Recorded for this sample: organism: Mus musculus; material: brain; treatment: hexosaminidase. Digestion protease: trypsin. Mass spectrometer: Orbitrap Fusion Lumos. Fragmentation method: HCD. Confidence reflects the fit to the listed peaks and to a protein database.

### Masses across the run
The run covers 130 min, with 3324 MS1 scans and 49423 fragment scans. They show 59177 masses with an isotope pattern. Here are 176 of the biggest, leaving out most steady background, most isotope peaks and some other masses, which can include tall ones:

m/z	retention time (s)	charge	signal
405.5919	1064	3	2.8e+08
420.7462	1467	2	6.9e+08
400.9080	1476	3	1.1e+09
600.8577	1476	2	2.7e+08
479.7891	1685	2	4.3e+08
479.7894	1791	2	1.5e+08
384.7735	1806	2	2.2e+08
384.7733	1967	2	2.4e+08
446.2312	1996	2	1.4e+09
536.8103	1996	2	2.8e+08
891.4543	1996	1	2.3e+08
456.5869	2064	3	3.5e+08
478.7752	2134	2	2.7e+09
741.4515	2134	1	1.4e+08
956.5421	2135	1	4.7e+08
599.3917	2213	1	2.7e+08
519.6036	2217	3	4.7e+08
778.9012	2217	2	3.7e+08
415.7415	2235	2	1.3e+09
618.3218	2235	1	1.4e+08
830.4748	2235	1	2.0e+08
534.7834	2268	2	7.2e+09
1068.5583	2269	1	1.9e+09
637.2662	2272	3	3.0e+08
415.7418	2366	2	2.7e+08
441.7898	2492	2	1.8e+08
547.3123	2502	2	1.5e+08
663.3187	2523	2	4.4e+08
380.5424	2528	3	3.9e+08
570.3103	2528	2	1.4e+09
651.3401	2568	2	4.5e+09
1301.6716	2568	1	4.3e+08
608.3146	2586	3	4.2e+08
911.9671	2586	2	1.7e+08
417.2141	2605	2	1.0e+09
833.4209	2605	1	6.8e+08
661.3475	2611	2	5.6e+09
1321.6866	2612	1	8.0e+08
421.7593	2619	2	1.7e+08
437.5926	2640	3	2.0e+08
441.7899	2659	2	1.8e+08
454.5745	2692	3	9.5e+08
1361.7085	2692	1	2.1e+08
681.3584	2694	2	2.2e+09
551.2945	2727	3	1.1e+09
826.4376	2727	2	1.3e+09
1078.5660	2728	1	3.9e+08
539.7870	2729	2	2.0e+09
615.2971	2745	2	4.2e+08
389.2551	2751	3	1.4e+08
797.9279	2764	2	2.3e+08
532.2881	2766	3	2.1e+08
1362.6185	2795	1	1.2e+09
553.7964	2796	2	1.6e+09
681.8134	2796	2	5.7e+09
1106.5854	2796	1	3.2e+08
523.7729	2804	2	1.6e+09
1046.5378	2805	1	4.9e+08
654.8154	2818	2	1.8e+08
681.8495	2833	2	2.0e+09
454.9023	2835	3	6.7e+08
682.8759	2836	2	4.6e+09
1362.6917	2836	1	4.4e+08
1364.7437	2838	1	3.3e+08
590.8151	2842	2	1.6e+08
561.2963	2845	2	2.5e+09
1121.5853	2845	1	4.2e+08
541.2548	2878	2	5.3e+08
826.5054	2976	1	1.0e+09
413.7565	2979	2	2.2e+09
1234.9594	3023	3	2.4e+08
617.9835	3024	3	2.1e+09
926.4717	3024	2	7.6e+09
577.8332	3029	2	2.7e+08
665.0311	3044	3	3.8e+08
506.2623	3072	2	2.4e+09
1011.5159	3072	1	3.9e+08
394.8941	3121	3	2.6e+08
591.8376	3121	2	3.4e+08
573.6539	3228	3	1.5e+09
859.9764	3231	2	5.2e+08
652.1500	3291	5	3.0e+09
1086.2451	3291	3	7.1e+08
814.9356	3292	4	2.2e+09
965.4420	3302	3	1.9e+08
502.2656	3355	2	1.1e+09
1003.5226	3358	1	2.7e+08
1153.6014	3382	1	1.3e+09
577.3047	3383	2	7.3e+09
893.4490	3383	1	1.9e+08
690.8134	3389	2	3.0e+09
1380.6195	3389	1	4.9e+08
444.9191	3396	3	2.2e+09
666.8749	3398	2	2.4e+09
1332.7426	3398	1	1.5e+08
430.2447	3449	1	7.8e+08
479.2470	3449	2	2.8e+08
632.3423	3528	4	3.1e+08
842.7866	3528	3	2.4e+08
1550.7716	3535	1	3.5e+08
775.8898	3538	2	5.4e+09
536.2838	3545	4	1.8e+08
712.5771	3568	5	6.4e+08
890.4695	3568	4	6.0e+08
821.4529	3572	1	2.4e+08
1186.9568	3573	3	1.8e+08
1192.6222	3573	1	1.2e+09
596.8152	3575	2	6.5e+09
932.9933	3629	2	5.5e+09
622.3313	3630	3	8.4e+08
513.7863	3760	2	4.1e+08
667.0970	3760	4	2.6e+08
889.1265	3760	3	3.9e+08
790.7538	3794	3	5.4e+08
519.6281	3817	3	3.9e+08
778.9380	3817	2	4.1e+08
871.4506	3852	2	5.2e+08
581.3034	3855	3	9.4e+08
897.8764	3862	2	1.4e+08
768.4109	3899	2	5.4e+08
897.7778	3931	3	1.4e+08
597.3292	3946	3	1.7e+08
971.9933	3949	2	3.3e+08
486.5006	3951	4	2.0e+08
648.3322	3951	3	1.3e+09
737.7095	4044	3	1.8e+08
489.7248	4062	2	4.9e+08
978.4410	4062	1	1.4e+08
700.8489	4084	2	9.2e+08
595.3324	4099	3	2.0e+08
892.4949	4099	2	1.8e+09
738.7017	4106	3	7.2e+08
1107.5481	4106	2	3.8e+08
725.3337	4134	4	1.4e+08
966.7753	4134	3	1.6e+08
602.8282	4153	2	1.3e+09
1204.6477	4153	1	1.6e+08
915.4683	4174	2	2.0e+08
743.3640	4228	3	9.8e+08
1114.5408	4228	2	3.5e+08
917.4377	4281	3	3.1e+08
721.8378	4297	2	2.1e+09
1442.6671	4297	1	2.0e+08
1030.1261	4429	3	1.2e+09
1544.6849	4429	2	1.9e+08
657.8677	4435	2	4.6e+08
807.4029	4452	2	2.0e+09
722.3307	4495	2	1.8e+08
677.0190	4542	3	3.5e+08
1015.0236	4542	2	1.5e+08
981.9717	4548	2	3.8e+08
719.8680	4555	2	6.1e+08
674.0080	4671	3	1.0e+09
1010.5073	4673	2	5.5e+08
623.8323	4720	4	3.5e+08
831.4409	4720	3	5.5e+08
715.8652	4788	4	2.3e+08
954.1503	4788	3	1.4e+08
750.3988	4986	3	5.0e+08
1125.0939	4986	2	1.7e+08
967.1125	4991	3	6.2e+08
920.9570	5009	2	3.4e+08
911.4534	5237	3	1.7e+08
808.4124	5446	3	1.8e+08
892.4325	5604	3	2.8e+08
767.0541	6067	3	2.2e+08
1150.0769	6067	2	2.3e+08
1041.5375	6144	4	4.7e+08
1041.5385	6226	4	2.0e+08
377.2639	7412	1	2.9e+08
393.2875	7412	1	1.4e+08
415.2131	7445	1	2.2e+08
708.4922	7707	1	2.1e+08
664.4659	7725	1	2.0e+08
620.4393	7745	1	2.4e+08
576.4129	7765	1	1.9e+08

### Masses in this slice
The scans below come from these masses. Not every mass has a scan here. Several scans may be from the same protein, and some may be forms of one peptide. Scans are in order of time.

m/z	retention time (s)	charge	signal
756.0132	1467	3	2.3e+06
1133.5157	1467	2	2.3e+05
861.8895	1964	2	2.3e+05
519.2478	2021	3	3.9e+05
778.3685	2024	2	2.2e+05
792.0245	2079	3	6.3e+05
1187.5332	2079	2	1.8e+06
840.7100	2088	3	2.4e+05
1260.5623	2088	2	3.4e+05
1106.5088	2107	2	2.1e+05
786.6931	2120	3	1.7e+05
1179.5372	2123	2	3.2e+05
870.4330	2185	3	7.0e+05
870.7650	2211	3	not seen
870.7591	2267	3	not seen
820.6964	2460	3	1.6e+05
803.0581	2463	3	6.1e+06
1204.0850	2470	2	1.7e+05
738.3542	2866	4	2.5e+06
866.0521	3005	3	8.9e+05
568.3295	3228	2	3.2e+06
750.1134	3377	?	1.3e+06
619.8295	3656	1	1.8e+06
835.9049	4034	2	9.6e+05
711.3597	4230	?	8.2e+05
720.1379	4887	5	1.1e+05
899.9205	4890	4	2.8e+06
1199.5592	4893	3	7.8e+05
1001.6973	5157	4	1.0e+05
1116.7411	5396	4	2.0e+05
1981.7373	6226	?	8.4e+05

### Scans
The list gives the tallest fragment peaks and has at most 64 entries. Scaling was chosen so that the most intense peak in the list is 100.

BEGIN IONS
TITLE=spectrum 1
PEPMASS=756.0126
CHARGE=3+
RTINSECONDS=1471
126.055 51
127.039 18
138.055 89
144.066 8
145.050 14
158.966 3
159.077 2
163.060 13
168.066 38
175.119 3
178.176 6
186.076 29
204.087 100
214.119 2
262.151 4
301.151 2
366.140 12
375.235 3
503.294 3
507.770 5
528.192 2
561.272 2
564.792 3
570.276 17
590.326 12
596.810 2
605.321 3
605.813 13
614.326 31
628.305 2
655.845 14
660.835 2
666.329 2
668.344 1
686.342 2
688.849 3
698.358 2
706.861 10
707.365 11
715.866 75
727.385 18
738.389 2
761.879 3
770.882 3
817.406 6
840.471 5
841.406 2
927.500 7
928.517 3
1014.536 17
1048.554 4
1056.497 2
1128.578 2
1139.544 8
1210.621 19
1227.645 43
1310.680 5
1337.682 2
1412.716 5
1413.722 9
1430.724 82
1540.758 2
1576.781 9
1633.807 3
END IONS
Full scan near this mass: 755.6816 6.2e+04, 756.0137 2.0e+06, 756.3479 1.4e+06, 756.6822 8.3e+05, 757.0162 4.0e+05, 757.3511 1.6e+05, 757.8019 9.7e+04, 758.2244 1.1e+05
Peaks accounted for: y(1) (175.12) | y(2) (262.15) | y(3) (375.24) | y(4) (503.29) | y(5) (590.33) | y(6) (727.39) | y(7) (840.47) | y(8) (927.50) | y(9) (1014.54) | y(9)++ (507.77) | y(10) (1128.58) | y(10)++ (564.79) | b(2) (214.12) | b(3) (301.15) | HexNAc fragment oxonium (138.06) | HexNAc fragment oxonium (144.07) | HexNAc-2H2O oxonium (168.07) | HexNAc-H2O oxonium (186.08) | HexNAc oxonium (204.09) | HexHexNAc oxonium (366.14) | Hex2HexNAc oxonium (528.19) | Y0++ (614.33) | Y1++ (715.87) | Y2++ (817.41) | Y0 (1227.65) | Y1 (1430.72) | Y1+Fuc (1576.78) | Y2 (1633.81)
Match: VN[+1038.3751]SSLHSQISR - 90%
Source protein: Laminin subunit gamma-1 (Lamc1, P02468)

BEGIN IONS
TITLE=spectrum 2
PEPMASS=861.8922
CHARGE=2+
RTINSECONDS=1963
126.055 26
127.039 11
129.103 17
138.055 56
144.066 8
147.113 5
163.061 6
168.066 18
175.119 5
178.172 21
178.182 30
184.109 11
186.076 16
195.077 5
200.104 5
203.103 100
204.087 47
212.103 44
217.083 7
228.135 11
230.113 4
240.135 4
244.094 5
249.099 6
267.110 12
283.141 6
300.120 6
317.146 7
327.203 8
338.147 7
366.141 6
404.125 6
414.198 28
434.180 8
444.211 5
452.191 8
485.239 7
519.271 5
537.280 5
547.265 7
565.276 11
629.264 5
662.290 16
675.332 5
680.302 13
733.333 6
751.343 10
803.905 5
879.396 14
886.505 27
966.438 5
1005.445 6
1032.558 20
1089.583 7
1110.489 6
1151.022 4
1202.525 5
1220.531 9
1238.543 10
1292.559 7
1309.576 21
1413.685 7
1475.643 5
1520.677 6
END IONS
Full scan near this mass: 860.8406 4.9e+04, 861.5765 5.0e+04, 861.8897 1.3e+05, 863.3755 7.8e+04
Peaks accounted for: y(2) (203.10) | y(3) (317.15) | y(4) (414.20) | y(5) (485.24) | b(2) (267.11) | b(3) (338.15) | b(4) (452.19) | b(5) (565.28) | b(6) (680.30) | b(7) (751.34) | b(8) (879.40) | b(9) (966.44) | b(11) (1110.49) | b(12) (1238.54) | b(13) (1309.58) | b(15) (1520.68) | y(3)-NH3 (300.12) | b(2)-H2O (249.10) | b(4)-H2O (434.18) | b(5)-H2O (547.27) | b(6)-H2O (662.29) | b(7)-H2O (733.33) | b(10)-H2O (1005.45) | b(12)-H2O (1220.53) | b(13)-NH3 (1292.56) | a(5) (537.28) | internal PN-CO (184.11) | internal AQ (200.10) | internal PN (212.10) | internal NI (228.14) | internal APN (283.14)
Match: EHANIDAQSGSQAPNPS - 99%
Source protein: NAD-dependent protein deacetylase sirtuin-2 (Sirt2, Q8VDQ8)

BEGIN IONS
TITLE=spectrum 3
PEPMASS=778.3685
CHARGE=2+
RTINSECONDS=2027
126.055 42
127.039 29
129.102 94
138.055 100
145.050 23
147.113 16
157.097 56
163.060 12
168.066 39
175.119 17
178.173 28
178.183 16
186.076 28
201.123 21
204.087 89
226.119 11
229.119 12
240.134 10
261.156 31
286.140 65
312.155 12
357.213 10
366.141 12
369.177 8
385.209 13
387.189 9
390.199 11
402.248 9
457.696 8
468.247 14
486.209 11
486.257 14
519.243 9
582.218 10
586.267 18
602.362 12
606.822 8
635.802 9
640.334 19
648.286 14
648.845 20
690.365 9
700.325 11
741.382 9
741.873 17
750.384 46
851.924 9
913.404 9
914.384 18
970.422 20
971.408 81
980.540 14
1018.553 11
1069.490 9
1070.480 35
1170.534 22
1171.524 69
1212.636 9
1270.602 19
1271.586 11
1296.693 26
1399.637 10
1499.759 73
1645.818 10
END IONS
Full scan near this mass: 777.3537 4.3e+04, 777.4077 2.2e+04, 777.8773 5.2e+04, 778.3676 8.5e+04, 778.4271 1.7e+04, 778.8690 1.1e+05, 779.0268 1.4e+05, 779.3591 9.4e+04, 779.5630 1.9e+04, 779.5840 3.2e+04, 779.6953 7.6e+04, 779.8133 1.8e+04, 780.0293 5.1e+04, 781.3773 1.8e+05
Peaks accounted for: y(1) (147.11) | y(3) (261.16) | y(4) (390.20) | y(5) (519.24) | y(6) (648.29) | y(8) (914.38) | y(8)++ (457.70) | y(9) (971.41) | y(9)++ (486.21) | y(10) (1070.48) | y(11) (1171.52) | y(11)++ (586.27) | y(12) (1270.60) | y(12)++ (635.80) | y(13) (1399.64) | y(13)++ (700.33) | b(2) (157.10) | b(3) (286.14) | b(4) (385.21) | b(5) (486.26) | b(5)-H2O (468.25) | a(2) (129.10) | a(4) (357.21) | internal VT (201.12) | internal VE (229.12)
Match: GVEVTVGHEQ[+0.9840]EEGGK - 99%
Source protein: Glutamine amidotransferase-like class 1 domain-containing protein 3, mitochondrial (Gatd3, Q9D172)

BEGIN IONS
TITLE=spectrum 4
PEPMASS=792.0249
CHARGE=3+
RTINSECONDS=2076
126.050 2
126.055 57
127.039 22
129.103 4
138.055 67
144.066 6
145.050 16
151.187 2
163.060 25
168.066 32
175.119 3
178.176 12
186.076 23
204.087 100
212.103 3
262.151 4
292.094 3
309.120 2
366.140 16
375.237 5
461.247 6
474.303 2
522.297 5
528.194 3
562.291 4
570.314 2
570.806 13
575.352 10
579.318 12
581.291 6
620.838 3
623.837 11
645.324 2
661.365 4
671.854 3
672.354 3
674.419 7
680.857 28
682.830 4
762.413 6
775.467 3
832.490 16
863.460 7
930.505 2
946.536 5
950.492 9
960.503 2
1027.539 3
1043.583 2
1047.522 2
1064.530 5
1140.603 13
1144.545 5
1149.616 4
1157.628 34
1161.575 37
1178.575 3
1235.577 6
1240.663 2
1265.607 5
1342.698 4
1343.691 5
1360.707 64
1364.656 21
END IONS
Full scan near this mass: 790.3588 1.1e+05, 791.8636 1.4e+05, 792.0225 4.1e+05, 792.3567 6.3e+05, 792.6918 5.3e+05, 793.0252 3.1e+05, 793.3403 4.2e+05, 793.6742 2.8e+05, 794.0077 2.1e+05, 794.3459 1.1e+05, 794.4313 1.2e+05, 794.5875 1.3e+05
Peaks accounted for: y(1) (175.12) | y(2) (262.15) | y(3) (375.24) | y(4) (474.30) | y(5) (575.35) | y(6) (674.42) | y(7) (775.47) | y(8) (832.49) | y(9) (946.54) | y(10) (1043.58) | y(10)++ (522.30) | b(2) (212.10) | b(3)-NH3 (309.12) | HexNAc fragment oxonium (138.06) | HexNAc fragment oxonium (144.07) | HexNAc-2H2O oxonium (168.07) | HexNAc-H2O oxonium (186.08) | HexNAc oxonium (204.09) | HexHexNAc oxonium (366.14) | Hex2HexNAc oxonium (528.19) | Y0++ (579.32) | Y1++ (680.86) | Y0 (1157.63) | Y1 (1360.71)
Match: NPN[+1216.4229]GTVTVISR - 90%
Source protein: Nectin-1 (Nectin1, Q9JKF6)

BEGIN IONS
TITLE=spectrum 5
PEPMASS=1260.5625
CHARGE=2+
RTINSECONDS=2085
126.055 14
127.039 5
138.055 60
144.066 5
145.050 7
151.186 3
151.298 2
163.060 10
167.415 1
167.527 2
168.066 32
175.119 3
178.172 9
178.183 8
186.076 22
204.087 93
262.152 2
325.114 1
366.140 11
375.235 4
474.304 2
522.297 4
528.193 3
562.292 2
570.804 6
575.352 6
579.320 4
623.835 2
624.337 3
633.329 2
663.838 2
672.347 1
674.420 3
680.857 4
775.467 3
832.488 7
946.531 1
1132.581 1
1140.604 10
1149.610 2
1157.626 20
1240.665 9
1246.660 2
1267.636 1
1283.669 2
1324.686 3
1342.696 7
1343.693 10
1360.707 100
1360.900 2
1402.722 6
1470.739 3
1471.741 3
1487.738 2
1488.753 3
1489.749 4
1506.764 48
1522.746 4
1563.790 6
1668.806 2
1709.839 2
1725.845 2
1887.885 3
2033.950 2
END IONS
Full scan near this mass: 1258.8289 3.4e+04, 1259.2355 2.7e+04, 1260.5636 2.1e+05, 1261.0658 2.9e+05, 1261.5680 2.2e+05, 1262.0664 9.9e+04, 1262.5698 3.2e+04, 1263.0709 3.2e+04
Peaks accounted for: y(1) (175.12) | y(2) (262.15) | y(3) (375.24) | y(4) (474.30) | y(5) (575.35) | y(6) (674.42) | y(7) (775.47) | y(8) (832.49) | y(9) (946.53) | y(10)++ (522.30) | HexNAc fragment oxonium (138.06) | HexNAc fragment oxonium (144.07) | HexNAc-2H2O oxonium (168.07) | HexNAc-H2O oxonium (186.08) | HexNAc oxonium (204.09) | HexHexNAc oxonium (366.14) | Hex2HexNAc oxonium (528.19) | Y0++ (579.32) | Y1++ (680.86) | Y0 (1157.63) | Y1 (1360.71) | Y1+Fuc (1506.76) | Y2 (1563.79) | Y2+Fuc (1709.84) | Y3 (1725.85) | Y4 (1887.89)
Match: NPN[+1362.4808]GTVTVISR - 90%
Source protein: Nectin-1 (Nectin1, Q9JKF6)

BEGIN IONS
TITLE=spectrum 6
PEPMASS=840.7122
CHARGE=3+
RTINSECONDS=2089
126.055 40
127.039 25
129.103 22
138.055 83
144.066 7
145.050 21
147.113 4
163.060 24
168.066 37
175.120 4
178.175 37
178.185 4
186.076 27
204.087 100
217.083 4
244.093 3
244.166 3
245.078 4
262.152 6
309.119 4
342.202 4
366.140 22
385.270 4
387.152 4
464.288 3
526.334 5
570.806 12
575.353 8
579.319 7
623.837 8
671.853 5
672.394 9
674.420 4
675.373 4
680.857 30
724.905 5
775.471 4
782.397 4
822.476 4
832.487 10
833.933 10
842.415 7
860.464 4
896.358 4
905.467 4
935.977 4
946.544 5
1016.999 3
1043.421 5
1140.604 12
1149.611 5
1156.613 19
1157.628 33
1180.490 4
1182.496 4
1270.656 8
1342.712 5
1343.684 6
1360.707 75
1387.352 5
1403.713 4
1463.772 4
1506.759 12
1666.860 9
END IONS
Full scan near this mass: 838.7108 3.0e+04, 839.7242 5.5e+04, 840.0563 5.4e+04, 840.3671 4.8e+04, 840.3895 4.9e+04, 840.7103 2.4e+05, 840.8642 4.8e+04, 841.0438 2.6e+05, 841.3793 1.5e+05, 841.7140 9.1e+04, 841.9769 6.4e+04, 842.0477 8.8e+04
Peaks accounted for: y(1) (175.12) | y(2) (262.15) | y(5) (575.35) | y(6) (674.42) | y(7) (775.47) | y(8) (832.49) | y(9) (946.54) | b(3)-NH3 (309.12) | HexNAc fragment oxonium (138.06) | HexNAc fragment oxonium (144.07) | HexNAc-2H2O oxonium (168.07) | HexNAc-H2O oxonium (186.08) | HexNAc oxonium (204.09) | HexHexNAc oxonium (366.14) | Y0++ (579.32) | Y1++ (680.86) | Y2++ (782.40) | Y0 (1157.63) | Y1 (1360.71) | Y1+Fuc (1506.76)
Match: NPN[+1362.4808]GTVTVISR - 90%
Source protein: Nectin-1 (Nectin1, Q9JKF6)

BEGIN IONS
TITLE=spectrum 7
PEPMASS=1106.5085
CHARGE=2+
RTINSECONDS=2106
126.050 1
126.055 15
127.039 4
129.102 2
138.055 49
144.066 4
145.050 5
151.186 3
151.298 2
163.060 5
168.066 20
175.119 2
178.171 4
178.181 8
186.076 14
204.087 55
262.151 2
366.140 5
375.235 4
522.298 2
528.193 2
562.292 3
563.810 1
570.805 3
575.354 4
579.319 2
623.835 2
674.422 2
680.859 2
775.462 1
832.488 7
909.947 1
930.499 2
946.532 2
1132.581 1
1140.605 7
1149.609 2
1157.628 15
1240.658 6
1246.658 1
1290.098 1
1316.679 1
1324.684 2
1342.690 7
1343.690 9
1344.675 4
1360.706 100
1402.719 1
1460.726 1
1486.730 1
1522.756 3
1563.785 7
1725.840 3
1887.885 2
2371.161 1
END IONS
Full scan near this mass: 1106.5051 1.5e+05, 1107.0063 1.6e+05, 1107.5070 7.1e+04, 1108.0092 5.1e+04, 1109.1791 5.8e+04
Peaks accounted for: y(1) (175.12) | y(2) (262.15) | y(3) (375.24) | y(5) (575.35) | y(6) (674.42) | y(7) (775.46) | y(8) (832.49) | y(9) (946.53) | y(10)++ (522.30) | HexNAc fragment oxonium (138.06) | HexNAc fragment oxonium (144.07) | HexNAc-2H2O oxonium (168.07) | HexNAc-H2O oxonium (186.08) | HexNAc oxonium (204.09) | HexHexNAc oxonium (366.14) | Hex2HexNAc oxonium (528.19) | Y0++ (579.32) | Y1++ (680.86) | Y0 (1157.63) | Y1 (1360.71) | Y2 (1563.79) | Y3 (1725.84) | Y4 (1887.89)
Match: NPN[+1054.3700]GTVTVISR - 90%
Source protein: Nectin-1 (Nectin1, Q9JKF6)

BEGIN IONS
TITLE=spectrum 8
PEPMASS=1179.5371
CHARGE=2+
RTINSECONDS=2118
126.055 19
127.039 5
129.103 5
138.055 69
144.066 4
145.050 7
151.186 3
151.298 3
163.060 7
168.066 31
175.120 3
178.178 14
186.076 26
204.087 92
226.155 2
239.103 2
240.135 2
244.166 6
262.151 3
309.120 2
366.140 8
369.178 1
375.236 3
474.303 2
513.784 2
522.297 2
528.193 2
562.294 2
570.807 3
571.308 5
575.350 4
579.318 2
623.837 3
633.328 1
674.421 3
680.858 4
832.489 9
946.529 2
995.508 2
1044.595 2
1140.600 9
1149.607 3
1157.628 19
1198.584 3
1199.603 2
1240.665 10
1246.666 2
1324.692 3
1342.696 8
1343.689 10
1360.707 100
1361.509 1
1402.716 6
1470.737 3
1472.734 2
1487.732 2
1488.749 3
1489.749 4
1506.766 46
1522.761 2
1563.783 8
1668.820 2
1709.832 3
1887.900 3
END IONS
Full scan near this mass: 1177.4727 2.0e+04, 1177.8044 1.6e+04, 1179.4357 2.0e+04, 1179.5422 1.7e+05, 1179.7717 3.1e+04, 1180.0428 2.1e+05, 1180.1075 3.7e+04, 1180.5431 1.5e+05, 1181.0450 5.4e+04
Peaks accounted for: y(1) (175.12) | y(2) (262.15) | y(3) (375.24) | y(4) (474.30) | y(5) (575.35) | y(6) (674.42) | y(8) (832.49) | y(9) (946.53) | y(10)++ (522.30) | y(10)-NH3++ (513.78) | b(3)-NH3 (309.12) | HexNAc fragment oxonium (138.06) | HexNAc fragment oxonium (144.07) | HexNAc-2H2O oxonium (168.07) | HexNAc-H2O oxonium (186.08) | HexNAc oxonium (204.09) | HexHexNAc oxonium (366.14) | Hex2HexNAc oxonium (528.19) | Y0++ (579.32) | Y1++ (680.86) | Y0 (1157.63) | Y1 (1360.71) | Y1+Fuc (1506.77) | Y2 (1563.78) | Y2+Fuc (1709.83) | Y4 (1887.90)
Match: NPN[+1200.4280]GTVTVISR - 90%
Source protein: Nectin-1 (Nectin1, Q9JKF6)

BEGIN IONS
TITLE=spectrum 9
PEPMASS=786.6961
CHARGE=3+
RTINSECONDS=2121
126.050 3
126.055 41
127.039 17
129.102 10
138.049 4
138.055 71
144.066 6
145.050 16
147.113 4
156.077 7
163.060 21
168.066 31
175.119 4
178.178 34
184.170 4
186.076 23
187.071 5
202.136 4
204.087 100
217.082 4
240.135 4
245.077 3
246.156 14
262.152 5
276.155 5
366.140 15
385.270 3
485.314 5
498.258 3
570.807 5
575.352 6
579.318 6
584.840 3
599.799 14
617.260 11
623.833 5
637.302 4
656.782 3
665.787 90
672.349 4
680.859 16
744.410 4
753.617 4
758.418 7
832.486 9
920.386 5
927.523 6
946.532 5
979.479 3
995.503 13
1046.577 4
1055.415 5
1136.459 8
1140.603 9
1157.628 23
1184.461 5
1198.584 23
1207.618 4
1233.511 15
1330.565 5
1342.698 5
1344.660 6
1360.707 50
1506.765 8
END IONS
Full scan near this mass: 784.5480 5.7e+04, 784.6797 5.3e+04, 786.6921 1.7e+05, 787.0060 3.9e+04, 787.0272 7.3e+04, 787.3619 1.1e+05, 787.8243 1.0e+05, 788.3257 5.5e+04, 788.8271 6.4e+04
Peaks accounted for: y(1) (175.12) | y(2) (262.15) | y(5) (575.35) | y(8) (832.49) | y(9) (946.53) | HexNAc fragment oxonium (138.06) | HexNAc fragment oxonium (144.07) | HexNAc-2H2O oxonium (168.07) | HexNAc-H2O oxonium (186.08) | HexNAc oxonium (204.09) | HexHexNAc oxonium (366.14) | Y0++ (579.32) | Y1++ (680.86) | Y0 (1157.63) | Y1 (1360.71) | Y1+Fuc (1506.77)
Match: NPNGTVTVISR carrying about 1200 Da of N-glycan of unsettled composition - 90%
Source protein: Nectin-1 (Nectin1, Q9JKF6)

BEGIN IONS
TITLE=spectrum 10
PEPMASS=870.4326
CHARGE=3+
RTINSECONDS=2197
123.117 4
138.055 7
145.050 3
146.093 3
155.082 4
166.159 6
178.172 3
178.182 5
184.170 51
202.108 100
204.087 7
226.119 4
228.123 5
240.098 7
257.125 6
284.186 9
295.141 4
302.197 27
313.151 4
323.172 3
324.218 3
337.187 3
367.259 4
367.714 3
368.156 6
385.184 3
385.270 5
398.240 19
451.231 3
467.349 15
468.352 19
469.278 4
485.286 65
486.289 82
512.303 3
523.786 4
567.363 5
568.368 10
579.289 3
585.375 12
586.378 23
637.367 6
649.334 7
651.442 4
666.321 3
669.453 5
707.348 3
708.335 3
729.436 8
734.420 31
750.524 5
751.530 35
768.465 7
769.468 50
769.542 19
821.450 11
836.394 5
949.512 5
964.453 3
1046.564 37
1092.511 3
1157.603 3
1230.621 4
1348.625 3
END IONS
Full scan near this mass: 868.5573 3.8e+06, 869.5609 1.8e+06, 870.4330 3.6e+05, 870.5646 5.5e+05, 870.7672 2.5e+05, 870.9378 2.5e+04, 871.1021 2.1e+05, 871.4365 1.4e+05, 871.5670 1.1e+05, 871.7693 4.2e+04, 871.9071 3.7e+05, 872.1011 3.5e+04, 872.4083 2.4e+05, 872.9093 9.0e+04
Peaks accounted for: y(4) (398.24) | y(5) (469.28) | y(7) (637.37) | y(8) (734.42) | y(8)++ (367.71) | y(9) (821.45) | y(11) (949.51) | y(12) (1046.56) | y(12)++ (523.79) | b(4) (313.15) | b(7) (666.32) | y(13)-NH3 (1157.60) | b(4)-H2O (295.14)
Match: GGTPPQQQQQQQ[+0.9840]QQPGASPPAAPGPK - 10%; or GGTPPQQQQQQQQ[+0.9840]QPGASPPAAPGPK - 10%; or GGTPPQQQQQQQQQ[+0.9840]PGASPPAAPGPK - 10%; or GGTPPQQQQQ[+0.9840]QQQQPGASPPAAPGPK - 10%; or something unlisted - 60%
Source protein: Glutaminase kidney isoform, mitochondrial (Gls, D3Z7P3), if the peptide is right

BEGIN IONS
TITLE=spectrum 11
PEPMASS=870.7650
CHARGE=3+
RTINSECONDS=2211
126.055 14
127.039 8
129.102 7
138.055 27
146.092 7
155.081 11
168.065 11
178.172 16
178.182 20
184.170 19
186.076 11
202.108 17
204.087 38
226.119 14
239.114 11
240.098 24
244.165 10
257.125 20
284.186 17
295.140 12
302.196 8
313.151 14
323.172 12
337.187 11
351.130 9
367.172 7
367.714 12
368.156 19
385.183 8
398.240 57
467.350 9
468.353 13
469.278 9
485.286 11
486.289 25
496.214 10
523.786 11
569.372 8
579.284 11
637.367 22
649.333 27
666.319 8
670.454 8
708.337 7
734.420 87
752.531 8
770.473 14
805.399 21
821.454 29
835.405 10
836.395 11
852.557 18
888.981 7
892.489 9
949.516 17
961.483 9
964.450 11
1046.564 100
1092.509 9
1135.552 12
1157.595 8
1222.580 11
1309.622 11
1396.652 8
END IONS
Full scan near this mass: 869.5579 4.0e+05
Peaks accounted for: y(2) (244.17) | y(4) (398.24) | y(5) (469.28) | y(7) (637.37) | y(8) (734.42) | y(8)++ (367.71) | y(9) (821.45) | y(10) (892.49) | y(11) (949.52) | y(12) (1046.56) | y(12)++ (523.79) | b(4) (313.15) | b(7) (666.32) | y(1)-H2O (129.10) | y(13)-NH3 (1157.60) | b(4)-H2O (295.14) | internal PGA (226.12) | internal PPQ (323.17) | internal PPAA (337.19) | internal QQQ (385.18)
Match: GGTPPQQQ[+0.9840]QQQQQQPGASPPAAPGPK isolated at M+1 - 40%; or GGTPPQQQQQQQQ[+0.9840]QPGASPPAAPGPK isolated at M+1 - 30%; or something unlisted - 30%
Source protein: Glutaminase kidney isoform, mitochondrial (Gls, D3Z7P3), if the peptide is right

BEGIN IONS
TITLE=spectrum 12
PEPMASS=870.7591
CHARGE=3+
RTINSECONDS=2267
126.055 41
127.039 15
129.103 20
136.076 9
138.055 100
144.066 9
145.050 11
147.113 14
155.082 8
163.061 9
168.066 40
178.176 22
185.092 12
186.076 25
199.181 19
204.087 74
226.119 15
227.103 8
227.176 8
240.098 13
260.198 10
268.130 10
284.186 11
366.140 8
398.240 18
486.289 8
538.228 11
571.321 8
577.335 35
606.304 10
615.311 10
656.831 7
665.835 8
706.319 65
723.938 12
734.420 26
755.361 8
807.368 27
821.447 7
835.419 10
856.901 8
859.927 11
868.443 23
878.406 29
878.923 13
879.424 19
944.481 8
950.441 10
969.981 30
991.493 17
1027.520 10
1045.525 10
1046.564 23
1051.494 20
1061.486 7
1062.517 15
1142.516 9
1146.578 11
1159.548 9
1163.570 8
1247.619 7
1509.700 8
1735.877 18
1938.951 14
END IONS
Peaks accounted for: nothing assigned
Match: no peptide assigned

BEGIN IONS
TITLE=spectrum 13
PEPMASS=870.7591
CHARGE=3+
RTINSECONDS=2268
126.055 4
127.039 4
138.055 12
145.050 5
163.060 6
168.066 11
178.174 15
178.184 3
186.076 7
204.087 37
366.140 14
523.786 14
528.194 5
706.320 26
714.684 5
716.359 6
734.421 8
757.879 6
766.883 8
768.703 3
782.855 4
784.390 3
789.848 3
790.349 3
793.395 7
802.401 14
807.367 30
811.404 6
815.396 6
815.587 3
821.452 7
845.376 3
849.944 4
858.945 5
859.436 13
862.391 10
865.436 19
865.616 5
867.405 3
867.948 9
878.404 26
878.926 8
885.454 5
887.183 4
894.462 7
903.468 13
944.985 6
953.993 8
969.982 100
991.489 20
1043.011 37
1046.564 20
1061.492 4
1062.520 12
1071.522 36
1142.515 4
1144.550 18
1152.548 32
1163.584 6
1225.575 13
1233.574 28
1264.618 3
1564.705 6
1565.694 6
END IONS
Peaks accounted for: nothing assigned
Match: unknown

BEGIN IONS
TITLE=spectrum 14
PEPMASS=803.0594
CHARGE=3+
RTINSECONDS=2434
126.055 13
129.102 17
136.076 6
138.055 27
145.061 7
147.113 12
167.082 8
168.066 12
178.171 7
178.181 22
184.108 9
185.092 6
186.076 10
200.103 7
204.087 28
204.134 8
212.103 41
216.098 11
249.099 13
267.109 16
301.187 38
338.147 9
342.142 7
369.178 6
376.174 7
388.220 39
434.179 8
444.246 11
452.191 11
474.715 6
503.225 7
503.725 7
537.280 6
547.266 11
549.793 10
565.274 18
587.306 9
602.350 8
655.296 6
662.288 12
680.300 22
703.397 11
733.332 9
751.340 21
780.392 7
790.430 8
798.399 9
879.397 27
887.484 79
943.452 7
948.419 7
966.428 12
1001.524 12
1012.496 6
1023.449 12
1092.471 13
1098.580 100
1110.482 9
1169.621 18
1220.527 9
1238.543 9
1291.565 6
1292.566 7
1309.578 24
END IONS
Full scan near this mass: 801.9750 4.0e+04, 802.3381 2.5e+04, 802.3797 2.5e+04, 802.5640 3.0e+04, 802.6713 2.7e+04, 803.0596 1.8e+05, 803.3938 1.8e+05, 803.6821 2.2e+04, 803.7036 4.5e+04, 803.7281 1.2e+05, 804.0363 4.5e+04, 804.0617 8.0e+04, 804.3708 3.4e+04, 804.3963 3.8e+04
Against scan 2, this peptide measures about 684.39 Da heavier. Shared peaks include that scan's b(5), b(6), b(7), b(8), b(9), b(11), b(12) and b(13). Moved by the same mass: that scan's y(2) to 887.48 (y(9) here), y(3) to 1001.52 (y(10) here), y(4) to 1098.58 (y(11) here), y(5) to 1169.62 (y(12) here).
Peaks accounted for: y(1) (147.11) | y(2) (204.13) | y(3) (301.19) | y(4) (388.22) | y(6) (602.35) | y(7) (703.40) | y(8) (790.43) | y(9) (887.48) | y(9)++ (444.25) | y(10) (1001.52) | y(11) (1098.58) | y(11)++ (549.79) | y(12) (1169.62) | b(2) (267.11) | b(3) (338.15) | b(4) (452.19) | b(5) (565.27) | b(6) (680.30) | b(7) (751.34) | b(7)++ (376.17) | b(8) (879.40) | b(9) (966.43) | b(10) (1023.45) | b(11) (1110.48) | b(12) (1238.54) | b(13) (1309.58) | b(13)++ (655.30) | y(1)-H2O (129.10) | b(2)-H2O (249.10) | b(4)-H2O (434.18) | b(5)-H2O (547.27) | b(6)-H2O (662.29) | b(7)-H2O (733.33) | b(9)-H2O (948.42) | b(9)-H2O++ (474.72) | b(10)-H2O++ (503.23) | b(11)-H2O (1092.47) | b(12)-H2O (1220.53) | b(13)-H2O (1291.57) | a(5) (537.28) | internal SG (145.06) | internal PS-H2O (167.08) | internal PN-CO (184.11) | internal PS (185.09) | internal AQ (200.10) | internal PN (212.10) | internal QS (216.10) | internal PSTTIS (587.31) | b(10)-H2O++ isotope (503.73) | b(13)-H2O isotope (1292.57)
Match: EHANIDAQSGSQAPNPSTTISPGK - 99%
Source protein: NAD-dependent protein deacetylase sirtuin-2 (Sirt2, Q8VDQ8)

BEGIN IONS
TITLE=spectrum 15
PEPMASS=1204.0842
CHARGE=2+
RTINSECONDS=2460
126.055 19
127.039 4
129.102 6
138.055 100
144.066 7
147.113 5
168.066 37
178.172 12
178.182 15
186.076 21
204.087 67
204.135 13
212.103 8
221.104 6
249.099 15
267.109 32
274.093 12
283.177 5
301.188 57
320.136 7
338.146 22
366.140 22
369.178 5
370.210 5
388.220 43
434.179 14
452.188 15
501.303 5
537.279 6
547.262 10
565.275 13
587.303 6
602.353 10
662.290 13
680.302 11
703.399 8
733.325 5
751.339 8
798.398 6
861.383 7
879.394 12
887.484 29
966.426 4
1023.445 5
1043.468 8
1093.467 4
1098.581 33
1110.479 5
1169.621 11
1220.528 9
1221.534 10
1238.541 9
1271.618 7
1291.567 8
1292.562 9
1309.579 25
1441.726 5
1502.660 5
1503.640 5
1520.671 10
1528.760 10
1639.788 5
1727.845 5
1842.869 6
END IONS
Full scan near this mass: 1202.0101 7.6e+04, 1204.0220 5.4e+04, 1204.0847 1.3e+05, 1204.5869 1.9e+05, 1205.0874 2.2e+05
Same neutral mass as scan 14, at another charge and at about the same time. Recurring here: scan 14's y(2), y(3), y(4), y(6), y(7), y(9), y(11) and y(12).
Peaks accounted for: y(1) (147.11) | y(2) (204.14) | y(3) (301.19) | y(4) (388.22) | y(5) (501.30) | y(6) (602.35) | y(7) (703.40) | y(9) (887.48) | y(11) (1098.58) | y(12) (1169.62) | y(15) (1441.73) | y(16) (1528.76) | y(18) (1727.85) | y(19) (1842.87) | b(2) (267.11) | b(3) (338.15) | b(4) (452.19) | b(5) (565.28) | b(6) (680.30) | b(7) (751.34) | b(8) (879.39) | b(9) (966.43) | b(10) (1023.45) | b(11) (1110.48) | b(12) (1238.54) | b(13) (1309.58) | b(15) (1520.67) | y(1)-H2O (129.10) | y(3)-H2O (283.18) | y(4)-H2O (370.21) | y(17)-NH3 (1639.79) | b(2)-H2O (249.10) | b(3)-H2O (320.14) | b(4)-H2O (434.18) | b(5)-H2O (547.26) | b(6)-H2O (662.29) | b(7)-H2O (733.33) | b(8)-H2O (861.38) | b(11)-NH3 (1093.47) | b(12)-H2O (1220.53) | b(13)-H2O (1291.57) | b(13)-NH3 (1292.56) | b(15)-H2O (1502.66) | b(15)-NH3 (1503.64) | a(5) (537.28) | internal PN (212.10) | internal PSTTIS (587.30) | b(12)-H2O isotope (1221.53)
Match: EHANIDAQSGSQAPNPSTTISPGK - 99%
Source protein: NAD-dependent protein deacetylase sirtuin-2 (Sirt2, Q8VDQ8)

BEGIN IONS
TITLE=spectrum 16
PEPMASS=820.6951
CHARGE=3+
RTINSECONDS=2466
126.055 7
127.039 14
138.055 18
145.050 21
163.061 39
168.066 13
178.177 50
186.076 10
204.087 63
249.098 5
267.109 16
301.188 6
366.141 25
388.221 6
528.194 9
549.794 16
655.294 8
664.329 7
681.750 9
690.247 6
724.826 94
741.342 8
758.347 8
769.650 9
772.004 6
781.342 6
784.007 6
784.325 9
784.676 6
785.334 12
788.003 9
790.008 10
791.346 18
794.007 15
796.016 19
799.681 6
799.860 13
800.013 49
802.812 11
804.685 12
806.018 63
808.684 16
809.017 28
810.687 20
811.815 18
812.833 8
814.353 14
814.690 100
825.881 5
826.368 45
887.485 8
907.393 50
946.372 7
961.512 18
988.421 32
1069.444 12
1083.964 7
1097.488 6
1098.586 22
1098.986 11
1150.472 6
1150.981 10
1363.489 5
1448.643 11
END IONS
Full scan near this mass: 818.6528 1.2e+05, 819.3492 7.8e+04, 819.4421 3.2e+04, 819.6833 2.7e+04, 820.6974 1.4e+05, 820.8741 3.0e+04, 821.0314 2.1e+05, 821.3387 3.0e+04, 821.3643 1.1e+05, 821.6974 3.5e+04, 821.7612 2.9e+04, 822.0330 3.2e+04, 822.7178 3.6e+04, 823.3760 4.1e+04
Peaks accounted for: y(3) (301.19) | y(4) (388.22) | y(9) (887.49) | y(11) (1098.59) | y(11)++ (549.79) | y(22)++ (1097.49) | b(2) (267.11) | b(13)++ (681.75) | b(2)-H2O (249.10) | prec-H2O+++ (814.69)
Match: EHANIDAQSGSQAPNPSTTISPGK plus an iron(III) ion in place of three protons (+52.911 Da), site not determined - 40%; or something unlisted - 60%
Source protein: NAD-dependent protein deacetylase sirtuin-2 (Sirt2, Q8VDQ8), if the peptide is right

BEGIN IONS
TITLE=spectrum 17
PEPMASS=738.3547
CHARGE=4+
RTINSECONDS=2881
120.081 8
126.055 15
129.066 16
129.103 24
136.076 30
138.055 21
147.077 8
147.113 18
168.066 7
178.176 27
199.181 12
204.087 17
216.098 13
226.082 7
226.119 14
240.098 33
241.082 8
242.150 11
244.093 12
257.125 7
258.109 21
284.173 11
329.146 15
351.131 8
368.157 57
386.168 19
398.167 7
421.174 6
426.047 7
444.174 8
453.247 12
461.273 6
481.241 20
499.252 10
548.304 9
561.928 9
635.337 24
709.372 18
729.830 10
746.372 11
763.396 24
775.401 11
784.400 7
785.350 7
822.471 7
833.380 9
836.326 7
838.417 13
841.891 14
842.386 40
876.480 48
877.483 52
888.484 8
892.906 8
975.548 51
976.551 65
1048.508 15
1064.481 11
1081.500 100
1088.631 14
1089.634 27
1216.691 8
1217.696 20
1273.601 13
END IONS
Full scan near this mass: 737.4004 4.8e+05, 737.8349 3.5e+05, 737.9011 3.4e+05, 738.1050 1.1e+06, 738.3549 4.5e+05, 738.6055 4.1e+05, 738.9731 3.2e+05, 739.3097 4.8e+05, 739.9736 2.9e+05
Peaks accounted for: y(1) (147.11) | y(2) (284.17) | y(7) (784.40) | y(14)++ (729.83) | y(16)++ (842.39) | y(16)+++ (561.93) | y(17)++ (892.91) | b(6) (775.40) | y(1)-H2O (129.10) | y(6)-H2O (709.37) | y(15)-NH3++ (785.35) | y(16)-H2O++ (833.38) | a(2) (199.18) | Imm-Y (136.08)
Match: ILQEYQVQYTPQGDSDDGKGN[+0.9840]QTVHK isolated at M+1 - 85%; or something unlisted - 15%
Source protein: Glutaminase kidney isoform, mitochondrial (Gls, D3Z7P3)

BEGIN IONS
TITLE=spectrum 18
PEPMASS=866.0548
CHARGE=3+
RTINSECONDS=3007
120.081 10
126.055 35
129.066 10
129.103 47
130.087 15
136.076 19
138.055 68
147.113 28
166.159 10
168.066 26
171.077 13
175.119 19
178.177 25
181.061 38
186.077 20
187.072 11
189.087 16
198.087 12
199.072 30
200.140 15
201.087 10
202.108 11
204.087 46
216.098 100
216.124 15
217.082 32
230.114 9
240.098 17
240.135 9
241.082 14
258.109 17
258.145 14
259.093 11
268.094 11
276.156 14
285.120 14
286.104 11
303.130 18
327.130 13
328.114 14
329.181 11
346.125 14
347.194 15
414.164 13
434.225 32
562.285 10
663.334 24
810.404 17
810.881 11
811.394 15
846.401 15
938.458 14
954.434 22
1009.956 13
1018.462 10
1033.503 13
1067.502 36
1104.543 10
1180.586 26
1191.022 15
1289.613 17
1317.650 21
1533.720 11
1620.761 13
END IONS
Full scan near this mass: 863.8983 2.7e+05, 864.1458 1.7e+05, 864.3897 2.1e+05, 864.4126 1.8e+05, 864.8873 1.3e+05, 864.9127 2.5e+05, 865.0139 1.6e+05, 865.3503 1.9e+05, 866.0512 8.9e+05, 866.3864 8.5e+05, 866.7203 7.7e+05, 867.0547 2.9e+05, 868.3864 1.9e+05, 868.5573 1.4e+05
Peaks accounted for: y(1) (147.11) | y(2) (276.16) | y(3) (347.19) | y(4) (434.23) | y(5) (562.29) | y(6) (663.33) | y(7) (810.40) | y(8) (938.46) | y(9) (1067.50) | y(10) (1180.59) | y(11) (1317.65) | y(13) (1533.72) | y(14) (1620.76) | y(14)++ (810.88) | y(15)++ (846.40) | y(17)++ (954.43) | y(18)++ (1018.46) | y(21)++ (1191.02) | b(2) (216.10) | b(3) (303.13) | y(1)-H2O (129.10) | y(1)-NH3 (130.09) | y(2)-H2O (258.15) | y(3)-H2O (329.18) | y(18)-NH3++ (1009.96) | b(2)-H2O (198.09) | b(2)-NH3 (199.07) | b(3)-H2O (285.12) | b(3)-NH3 (286.10) | b(4)-H2O (414.16) | internal SE-CO (189.09) | internal EA (201.09) | internal SE (217.08) | internal TQ (230.11) | internal EQ-H2O (240.10) | internal EE-H2O (241.08) | internal EQ (258.11) | internal EE (259.09) | internal SEE-H2O (328.11) | internal SEE (346.13) | Imm-F (120.08)
Match: SQSEEQSEASSEHLEQFTQSAEK - 99%
Source protein: Soluble lamin-associated protein of 75 kDa (Fam169a, Q5XG69)

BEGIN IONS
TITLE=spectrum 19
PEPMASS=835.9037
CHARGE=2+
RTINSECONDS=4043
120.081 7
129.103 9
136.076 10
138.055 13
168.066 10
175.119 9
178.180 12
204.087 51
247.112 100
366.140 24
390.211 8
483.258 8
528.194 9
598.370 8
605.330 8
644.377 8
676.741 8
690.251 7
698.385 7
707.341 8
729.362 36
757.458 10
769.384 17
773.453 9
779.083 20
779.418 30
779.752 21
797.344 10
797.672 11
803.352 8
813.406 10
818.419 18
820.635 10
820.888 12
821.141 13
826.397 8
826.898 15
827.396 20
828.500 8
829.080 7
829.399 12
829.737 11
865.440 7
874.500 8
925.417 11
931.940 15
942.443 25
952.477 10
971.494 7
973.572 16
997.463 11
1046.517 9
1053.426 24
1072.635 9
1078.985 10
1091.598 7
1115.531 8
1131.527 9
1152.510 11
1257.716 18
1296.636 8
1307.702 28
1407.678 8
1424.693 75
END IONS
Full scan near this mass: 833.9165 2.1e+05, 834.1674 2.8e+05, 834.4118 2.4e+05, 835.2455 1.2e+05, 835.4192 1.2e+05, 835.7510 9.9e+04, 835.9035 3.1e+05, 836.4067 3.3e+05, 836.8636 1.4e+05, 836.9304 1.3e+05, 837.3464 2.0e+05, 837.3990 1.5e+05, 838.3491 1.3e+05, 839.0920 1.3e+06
Peaks accounted for: nothing assigned
Match: unassigned

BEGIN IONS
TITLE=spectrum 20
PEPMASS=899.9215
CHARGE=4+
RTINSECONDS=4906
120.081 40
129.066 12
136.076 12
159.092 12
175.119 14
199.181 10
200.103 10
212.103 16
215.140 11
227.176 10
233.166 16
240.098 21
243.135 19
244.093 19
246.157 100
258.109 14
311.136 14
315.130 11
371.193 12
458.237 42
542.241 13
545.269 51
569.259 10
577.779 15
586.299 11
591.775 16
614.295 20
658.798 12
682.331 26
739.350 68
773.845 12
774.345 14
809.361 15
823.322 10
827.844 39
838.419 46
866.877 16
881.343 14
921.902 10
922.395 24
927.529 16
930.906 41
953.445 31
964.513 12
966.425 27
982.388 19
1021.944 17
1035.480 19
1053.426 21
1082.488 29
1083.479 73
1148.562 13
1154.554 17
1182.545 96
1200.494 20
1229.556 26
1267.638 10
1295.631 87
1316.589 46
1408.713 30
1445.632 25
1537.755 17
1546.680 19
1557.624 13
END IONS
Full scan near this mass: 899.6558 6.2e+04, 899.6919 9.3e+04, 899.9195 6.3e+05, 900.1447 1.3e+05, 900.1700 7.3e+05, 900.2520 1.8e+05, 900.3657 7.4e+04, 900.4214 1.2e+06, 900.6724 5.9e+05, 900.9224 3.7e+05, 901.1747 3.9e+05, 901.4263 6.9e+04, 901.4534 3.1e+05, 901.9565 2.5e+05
Peaks accounted for: y(1) (175.12) | y(2) (246.16) | y(4) (458.24) | y(5) (545.27) | y(6) (682.33) | y(7) (739.35) | y(8) (838.42) | y(9) (953.45) | y(10) (1082.49) | y(11) (1229.56) | y(12) (1316.59) | y(12)++ (658.80) | y(13) (1445.63) | y(14) (1546.68) | y(14)++ (773.85) | y(15)++ (809.36) | y(16)++ (866.88) | y(18)++ (930.91) | y(19)++ (966.43) | b(5) (614.30) | b(10) (1083.48) | b(10)++ (542.24) | b(11) (1182.55) | b(11)++ (591.78) | b(12) (1295.63) | b(13) (1408.71) | b(14) (1537.76) | y(18)-H2O++ (921.90) | y(18)-NH3++ (922.40) | y(20)-NH3++ (1021.94) | a(2) (233.17) | a(5) (586.30) | a(11) (1154.55) | a(12) (1267.64) | internal AG (129.07) | internal LL-CO (199.18) | internal QA (200.10) | internal PGG (212.10) | internal LE-CO (215.14) | internal LL (227.18) | internal EQ-H2O (240.10) | internal LE (243.14) | internal GGE (244.09) | internal EQ (258.11) | internal AGAD (315.13) | internal LEQ (371.19) | internal PGGEEV (569.26) | Imm-F (120.08) | y(14)++ isotope (774.35)
Match: FLSEHPGGEEVLLEQAGADATESFEDVGHSPDAR - 99%
Source protein: Cytochrome b5 type B (Cyb5b, Q9CQX2)

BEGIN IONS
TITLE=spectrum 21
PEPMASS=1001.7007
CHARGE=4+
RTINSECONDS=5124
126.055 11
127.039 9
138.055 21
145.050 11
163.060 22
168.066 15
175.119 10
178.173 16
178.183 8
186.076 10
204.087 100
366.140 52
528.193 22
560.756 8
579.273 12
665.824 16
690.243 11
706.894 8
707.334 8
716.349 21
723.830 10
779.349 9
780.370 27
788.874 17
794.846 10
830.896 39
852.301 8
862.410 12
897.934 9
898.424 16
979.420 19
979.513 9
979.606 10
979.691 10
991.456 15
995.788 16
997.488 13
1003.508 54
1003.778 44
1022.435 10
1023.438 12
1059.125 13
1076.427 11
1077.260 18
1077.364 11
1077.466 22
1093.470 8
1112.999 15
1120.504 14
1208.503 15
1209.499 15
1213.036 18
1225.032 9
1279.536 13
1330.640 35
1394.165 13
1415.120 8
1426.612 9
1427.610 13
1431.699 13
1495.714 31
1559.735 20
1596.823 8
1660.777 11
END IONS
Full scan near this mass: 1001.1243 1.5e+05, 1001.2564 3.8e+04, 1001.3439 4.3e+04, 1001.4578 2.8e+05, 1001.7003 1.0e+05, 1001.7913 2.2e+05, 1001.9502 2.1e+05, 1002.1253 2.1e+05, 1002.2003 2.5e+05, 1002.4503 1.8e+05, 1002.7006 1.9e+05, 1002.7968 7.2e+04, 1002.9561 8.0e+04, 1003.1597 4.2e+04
Peaks accounted for: nothing assigned
Match: no peptide assigned

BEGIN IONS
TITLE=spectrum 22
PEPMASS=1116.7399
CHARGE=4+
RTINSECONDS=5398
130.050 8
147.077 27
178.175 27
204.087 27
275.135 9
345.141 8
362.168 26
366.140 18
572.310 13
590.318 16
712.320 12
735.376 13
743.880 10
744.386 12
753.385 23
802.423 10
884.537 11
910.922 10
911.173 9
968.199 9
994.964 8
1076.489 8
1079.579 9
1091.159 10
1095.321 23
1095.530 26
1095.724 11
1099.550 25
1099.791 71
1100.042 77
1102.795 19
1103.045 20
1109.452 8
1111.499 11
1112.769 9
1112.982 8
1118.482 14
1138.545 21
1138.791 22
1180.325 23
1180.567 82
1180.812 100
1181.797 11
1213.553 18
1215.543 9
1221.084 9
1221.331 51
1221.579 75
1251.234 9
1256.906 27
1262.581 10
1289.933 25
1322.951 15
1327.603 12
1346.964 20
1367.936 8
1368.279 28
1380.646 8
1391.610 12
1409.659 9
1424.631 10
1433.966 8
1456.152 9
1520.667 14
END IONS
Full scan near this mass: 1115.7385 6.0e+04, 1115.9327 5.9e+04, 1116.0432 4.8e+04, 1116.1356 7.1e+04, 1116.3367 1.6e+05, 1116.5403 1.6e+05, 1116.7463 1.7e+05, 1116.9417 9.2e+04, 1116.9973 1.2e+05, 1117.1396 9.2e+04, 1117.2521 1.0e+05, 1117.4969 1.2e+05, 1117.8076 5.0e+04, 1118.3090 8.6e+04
Peaks accounted for: y(1) (147.08) | y(2) (275.14) | y(3) (362.17) | y(13)++ (712.32) | b(8) (884.54) | b(18)++ (994.96) | b(19)++ (1076.49) | b(23)++ (1262.58) | b(26)++ (1456.15) | b(27)++ (1520.67) | b(37)+++ (1367.94) | y(1)-NH3 (130.05) | y(3)-NH3 (345.14) | b(20)-NH3++ (1111.50) | b(37)+++ isotope (1368.28)
Match: SFRPLLGLPDADDDAFEEYSADVEEEEPEADHPQMGVSQQ isolated at M+1 - 75%; or SFRPLLGLPDADDDAFEEYSADVEEEEPEADHPQ[+0.9840]MGVSQQ - 10%; or something unlisted - 15%
Source protein: Maturin (Mturn, Q8CGA4)

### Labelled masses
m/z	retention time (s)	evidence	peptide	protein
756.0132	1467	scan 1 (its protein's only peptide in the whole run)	VN[+1038.3751]SSLHSQISR	Lamc1 (rests on one peptide)
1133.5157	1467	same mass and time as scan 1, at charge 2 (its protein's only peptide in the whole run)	VN[+1038.3751]SSLHSQISR	Lamc1 (rests on one peptide)
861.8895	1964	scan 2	EHANIDAQSGSQAPNPS	Sirt2
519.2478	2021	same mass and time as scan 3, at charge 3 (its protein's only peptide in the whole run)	GVEVTVGHEQ[+0.9840]EEGGK	Gatd3 (rests on one peptide)
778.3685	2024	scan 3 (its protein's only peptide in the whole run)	GVEVTVGHEQ[+0.9840]EEGGK	Gatd3 (rests on one peptide)
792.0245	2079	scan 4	NPN[+1216.4229]GTVTVISR	Nectin1
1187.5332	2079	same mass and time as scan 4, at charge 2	NPN[+1216.4229]GTVTVISR	Nectin1
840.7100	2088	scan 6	NPN[+1362.4808]GTVTVISR	Nectin1
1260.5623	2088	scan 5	NPN[+1362.4808]GTVTVISR	Nectin1
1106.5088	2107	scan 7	NPN[+1054.3700]GTVTVISR	Nectin1
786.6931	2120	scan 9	NPNGTVTVISR, glycosylated (about 1200 Da of glycan, composition uncertain)	Nectin1
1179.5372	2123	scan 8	NPN[+1200.4280]GTVTVISR	Nectin1
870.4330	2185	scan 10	GGTPPQQQQQQQ[+0.9840]QQPGASPPAAPGPK (only a guess)	Gls, if the peptide is right
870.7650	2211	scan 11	GGTPPQQQ[+0.9840]QQQQQQPGASPPAAPGPK isolated at M+1 (only a guess)	Gls, if the peptide is right
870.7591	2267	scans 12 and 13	no label	-
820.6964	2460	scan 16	EHANIDAQSGSQAPNPSTTISPGK and an iron(III) ion in place of three protons (+52.911 Da), position not fixed by the fragments (only a guess)	Sirt2, if the peptide is right
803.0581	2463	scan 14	EHANIDAQSGSQAPNPSTTISPGK	Sirt2
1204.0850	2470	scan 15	EHANIDAQSGSQAPNPSTTISPGK	Sirt2
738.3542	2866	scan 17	ILQEYQVQYTPQGDSDDGKGN[+0.9840]QTVHK isolated at M+1	Gls
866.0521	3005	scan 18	SQSEEQSEASSEHLEQFTQSAEK	Fam169a
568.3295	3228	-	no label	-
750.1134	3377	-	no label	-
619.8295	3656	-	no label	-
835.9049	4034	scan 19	no label	-
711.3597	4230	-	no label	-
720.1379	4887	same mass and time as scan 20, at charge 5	FLSEHPGGEEVLLEQAGADATESFEDVGHSPDAR	Cyb5b
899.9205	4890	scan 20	FLSEHPGGEEVLLEQAGADATESFEDVGHSPDAR	Cyb5b
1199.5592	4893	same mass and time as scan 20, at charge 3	FLSEHPGGEEVLLEQAGADATESFEDVGHSPDAR	Cyb5b
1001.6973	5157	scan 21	no label	-
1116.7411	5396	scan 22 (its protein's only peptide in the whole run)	SFRPLLGLPDADDDAFEEYSADVEEEEPEADHPQMGVSQQ isolated at M+1 (uncertain)	Mturn (rests on one peptide)
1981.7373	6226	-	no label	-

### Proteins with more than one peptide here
- Scans 2, 14 and 15: 2 peptides of NAD-dependent protein deacetylase sirtuin-2 (Sirt2, Q8VDQ8). These scans cover residues 348-371 of its 389 residues. Scan 16 may belong here too.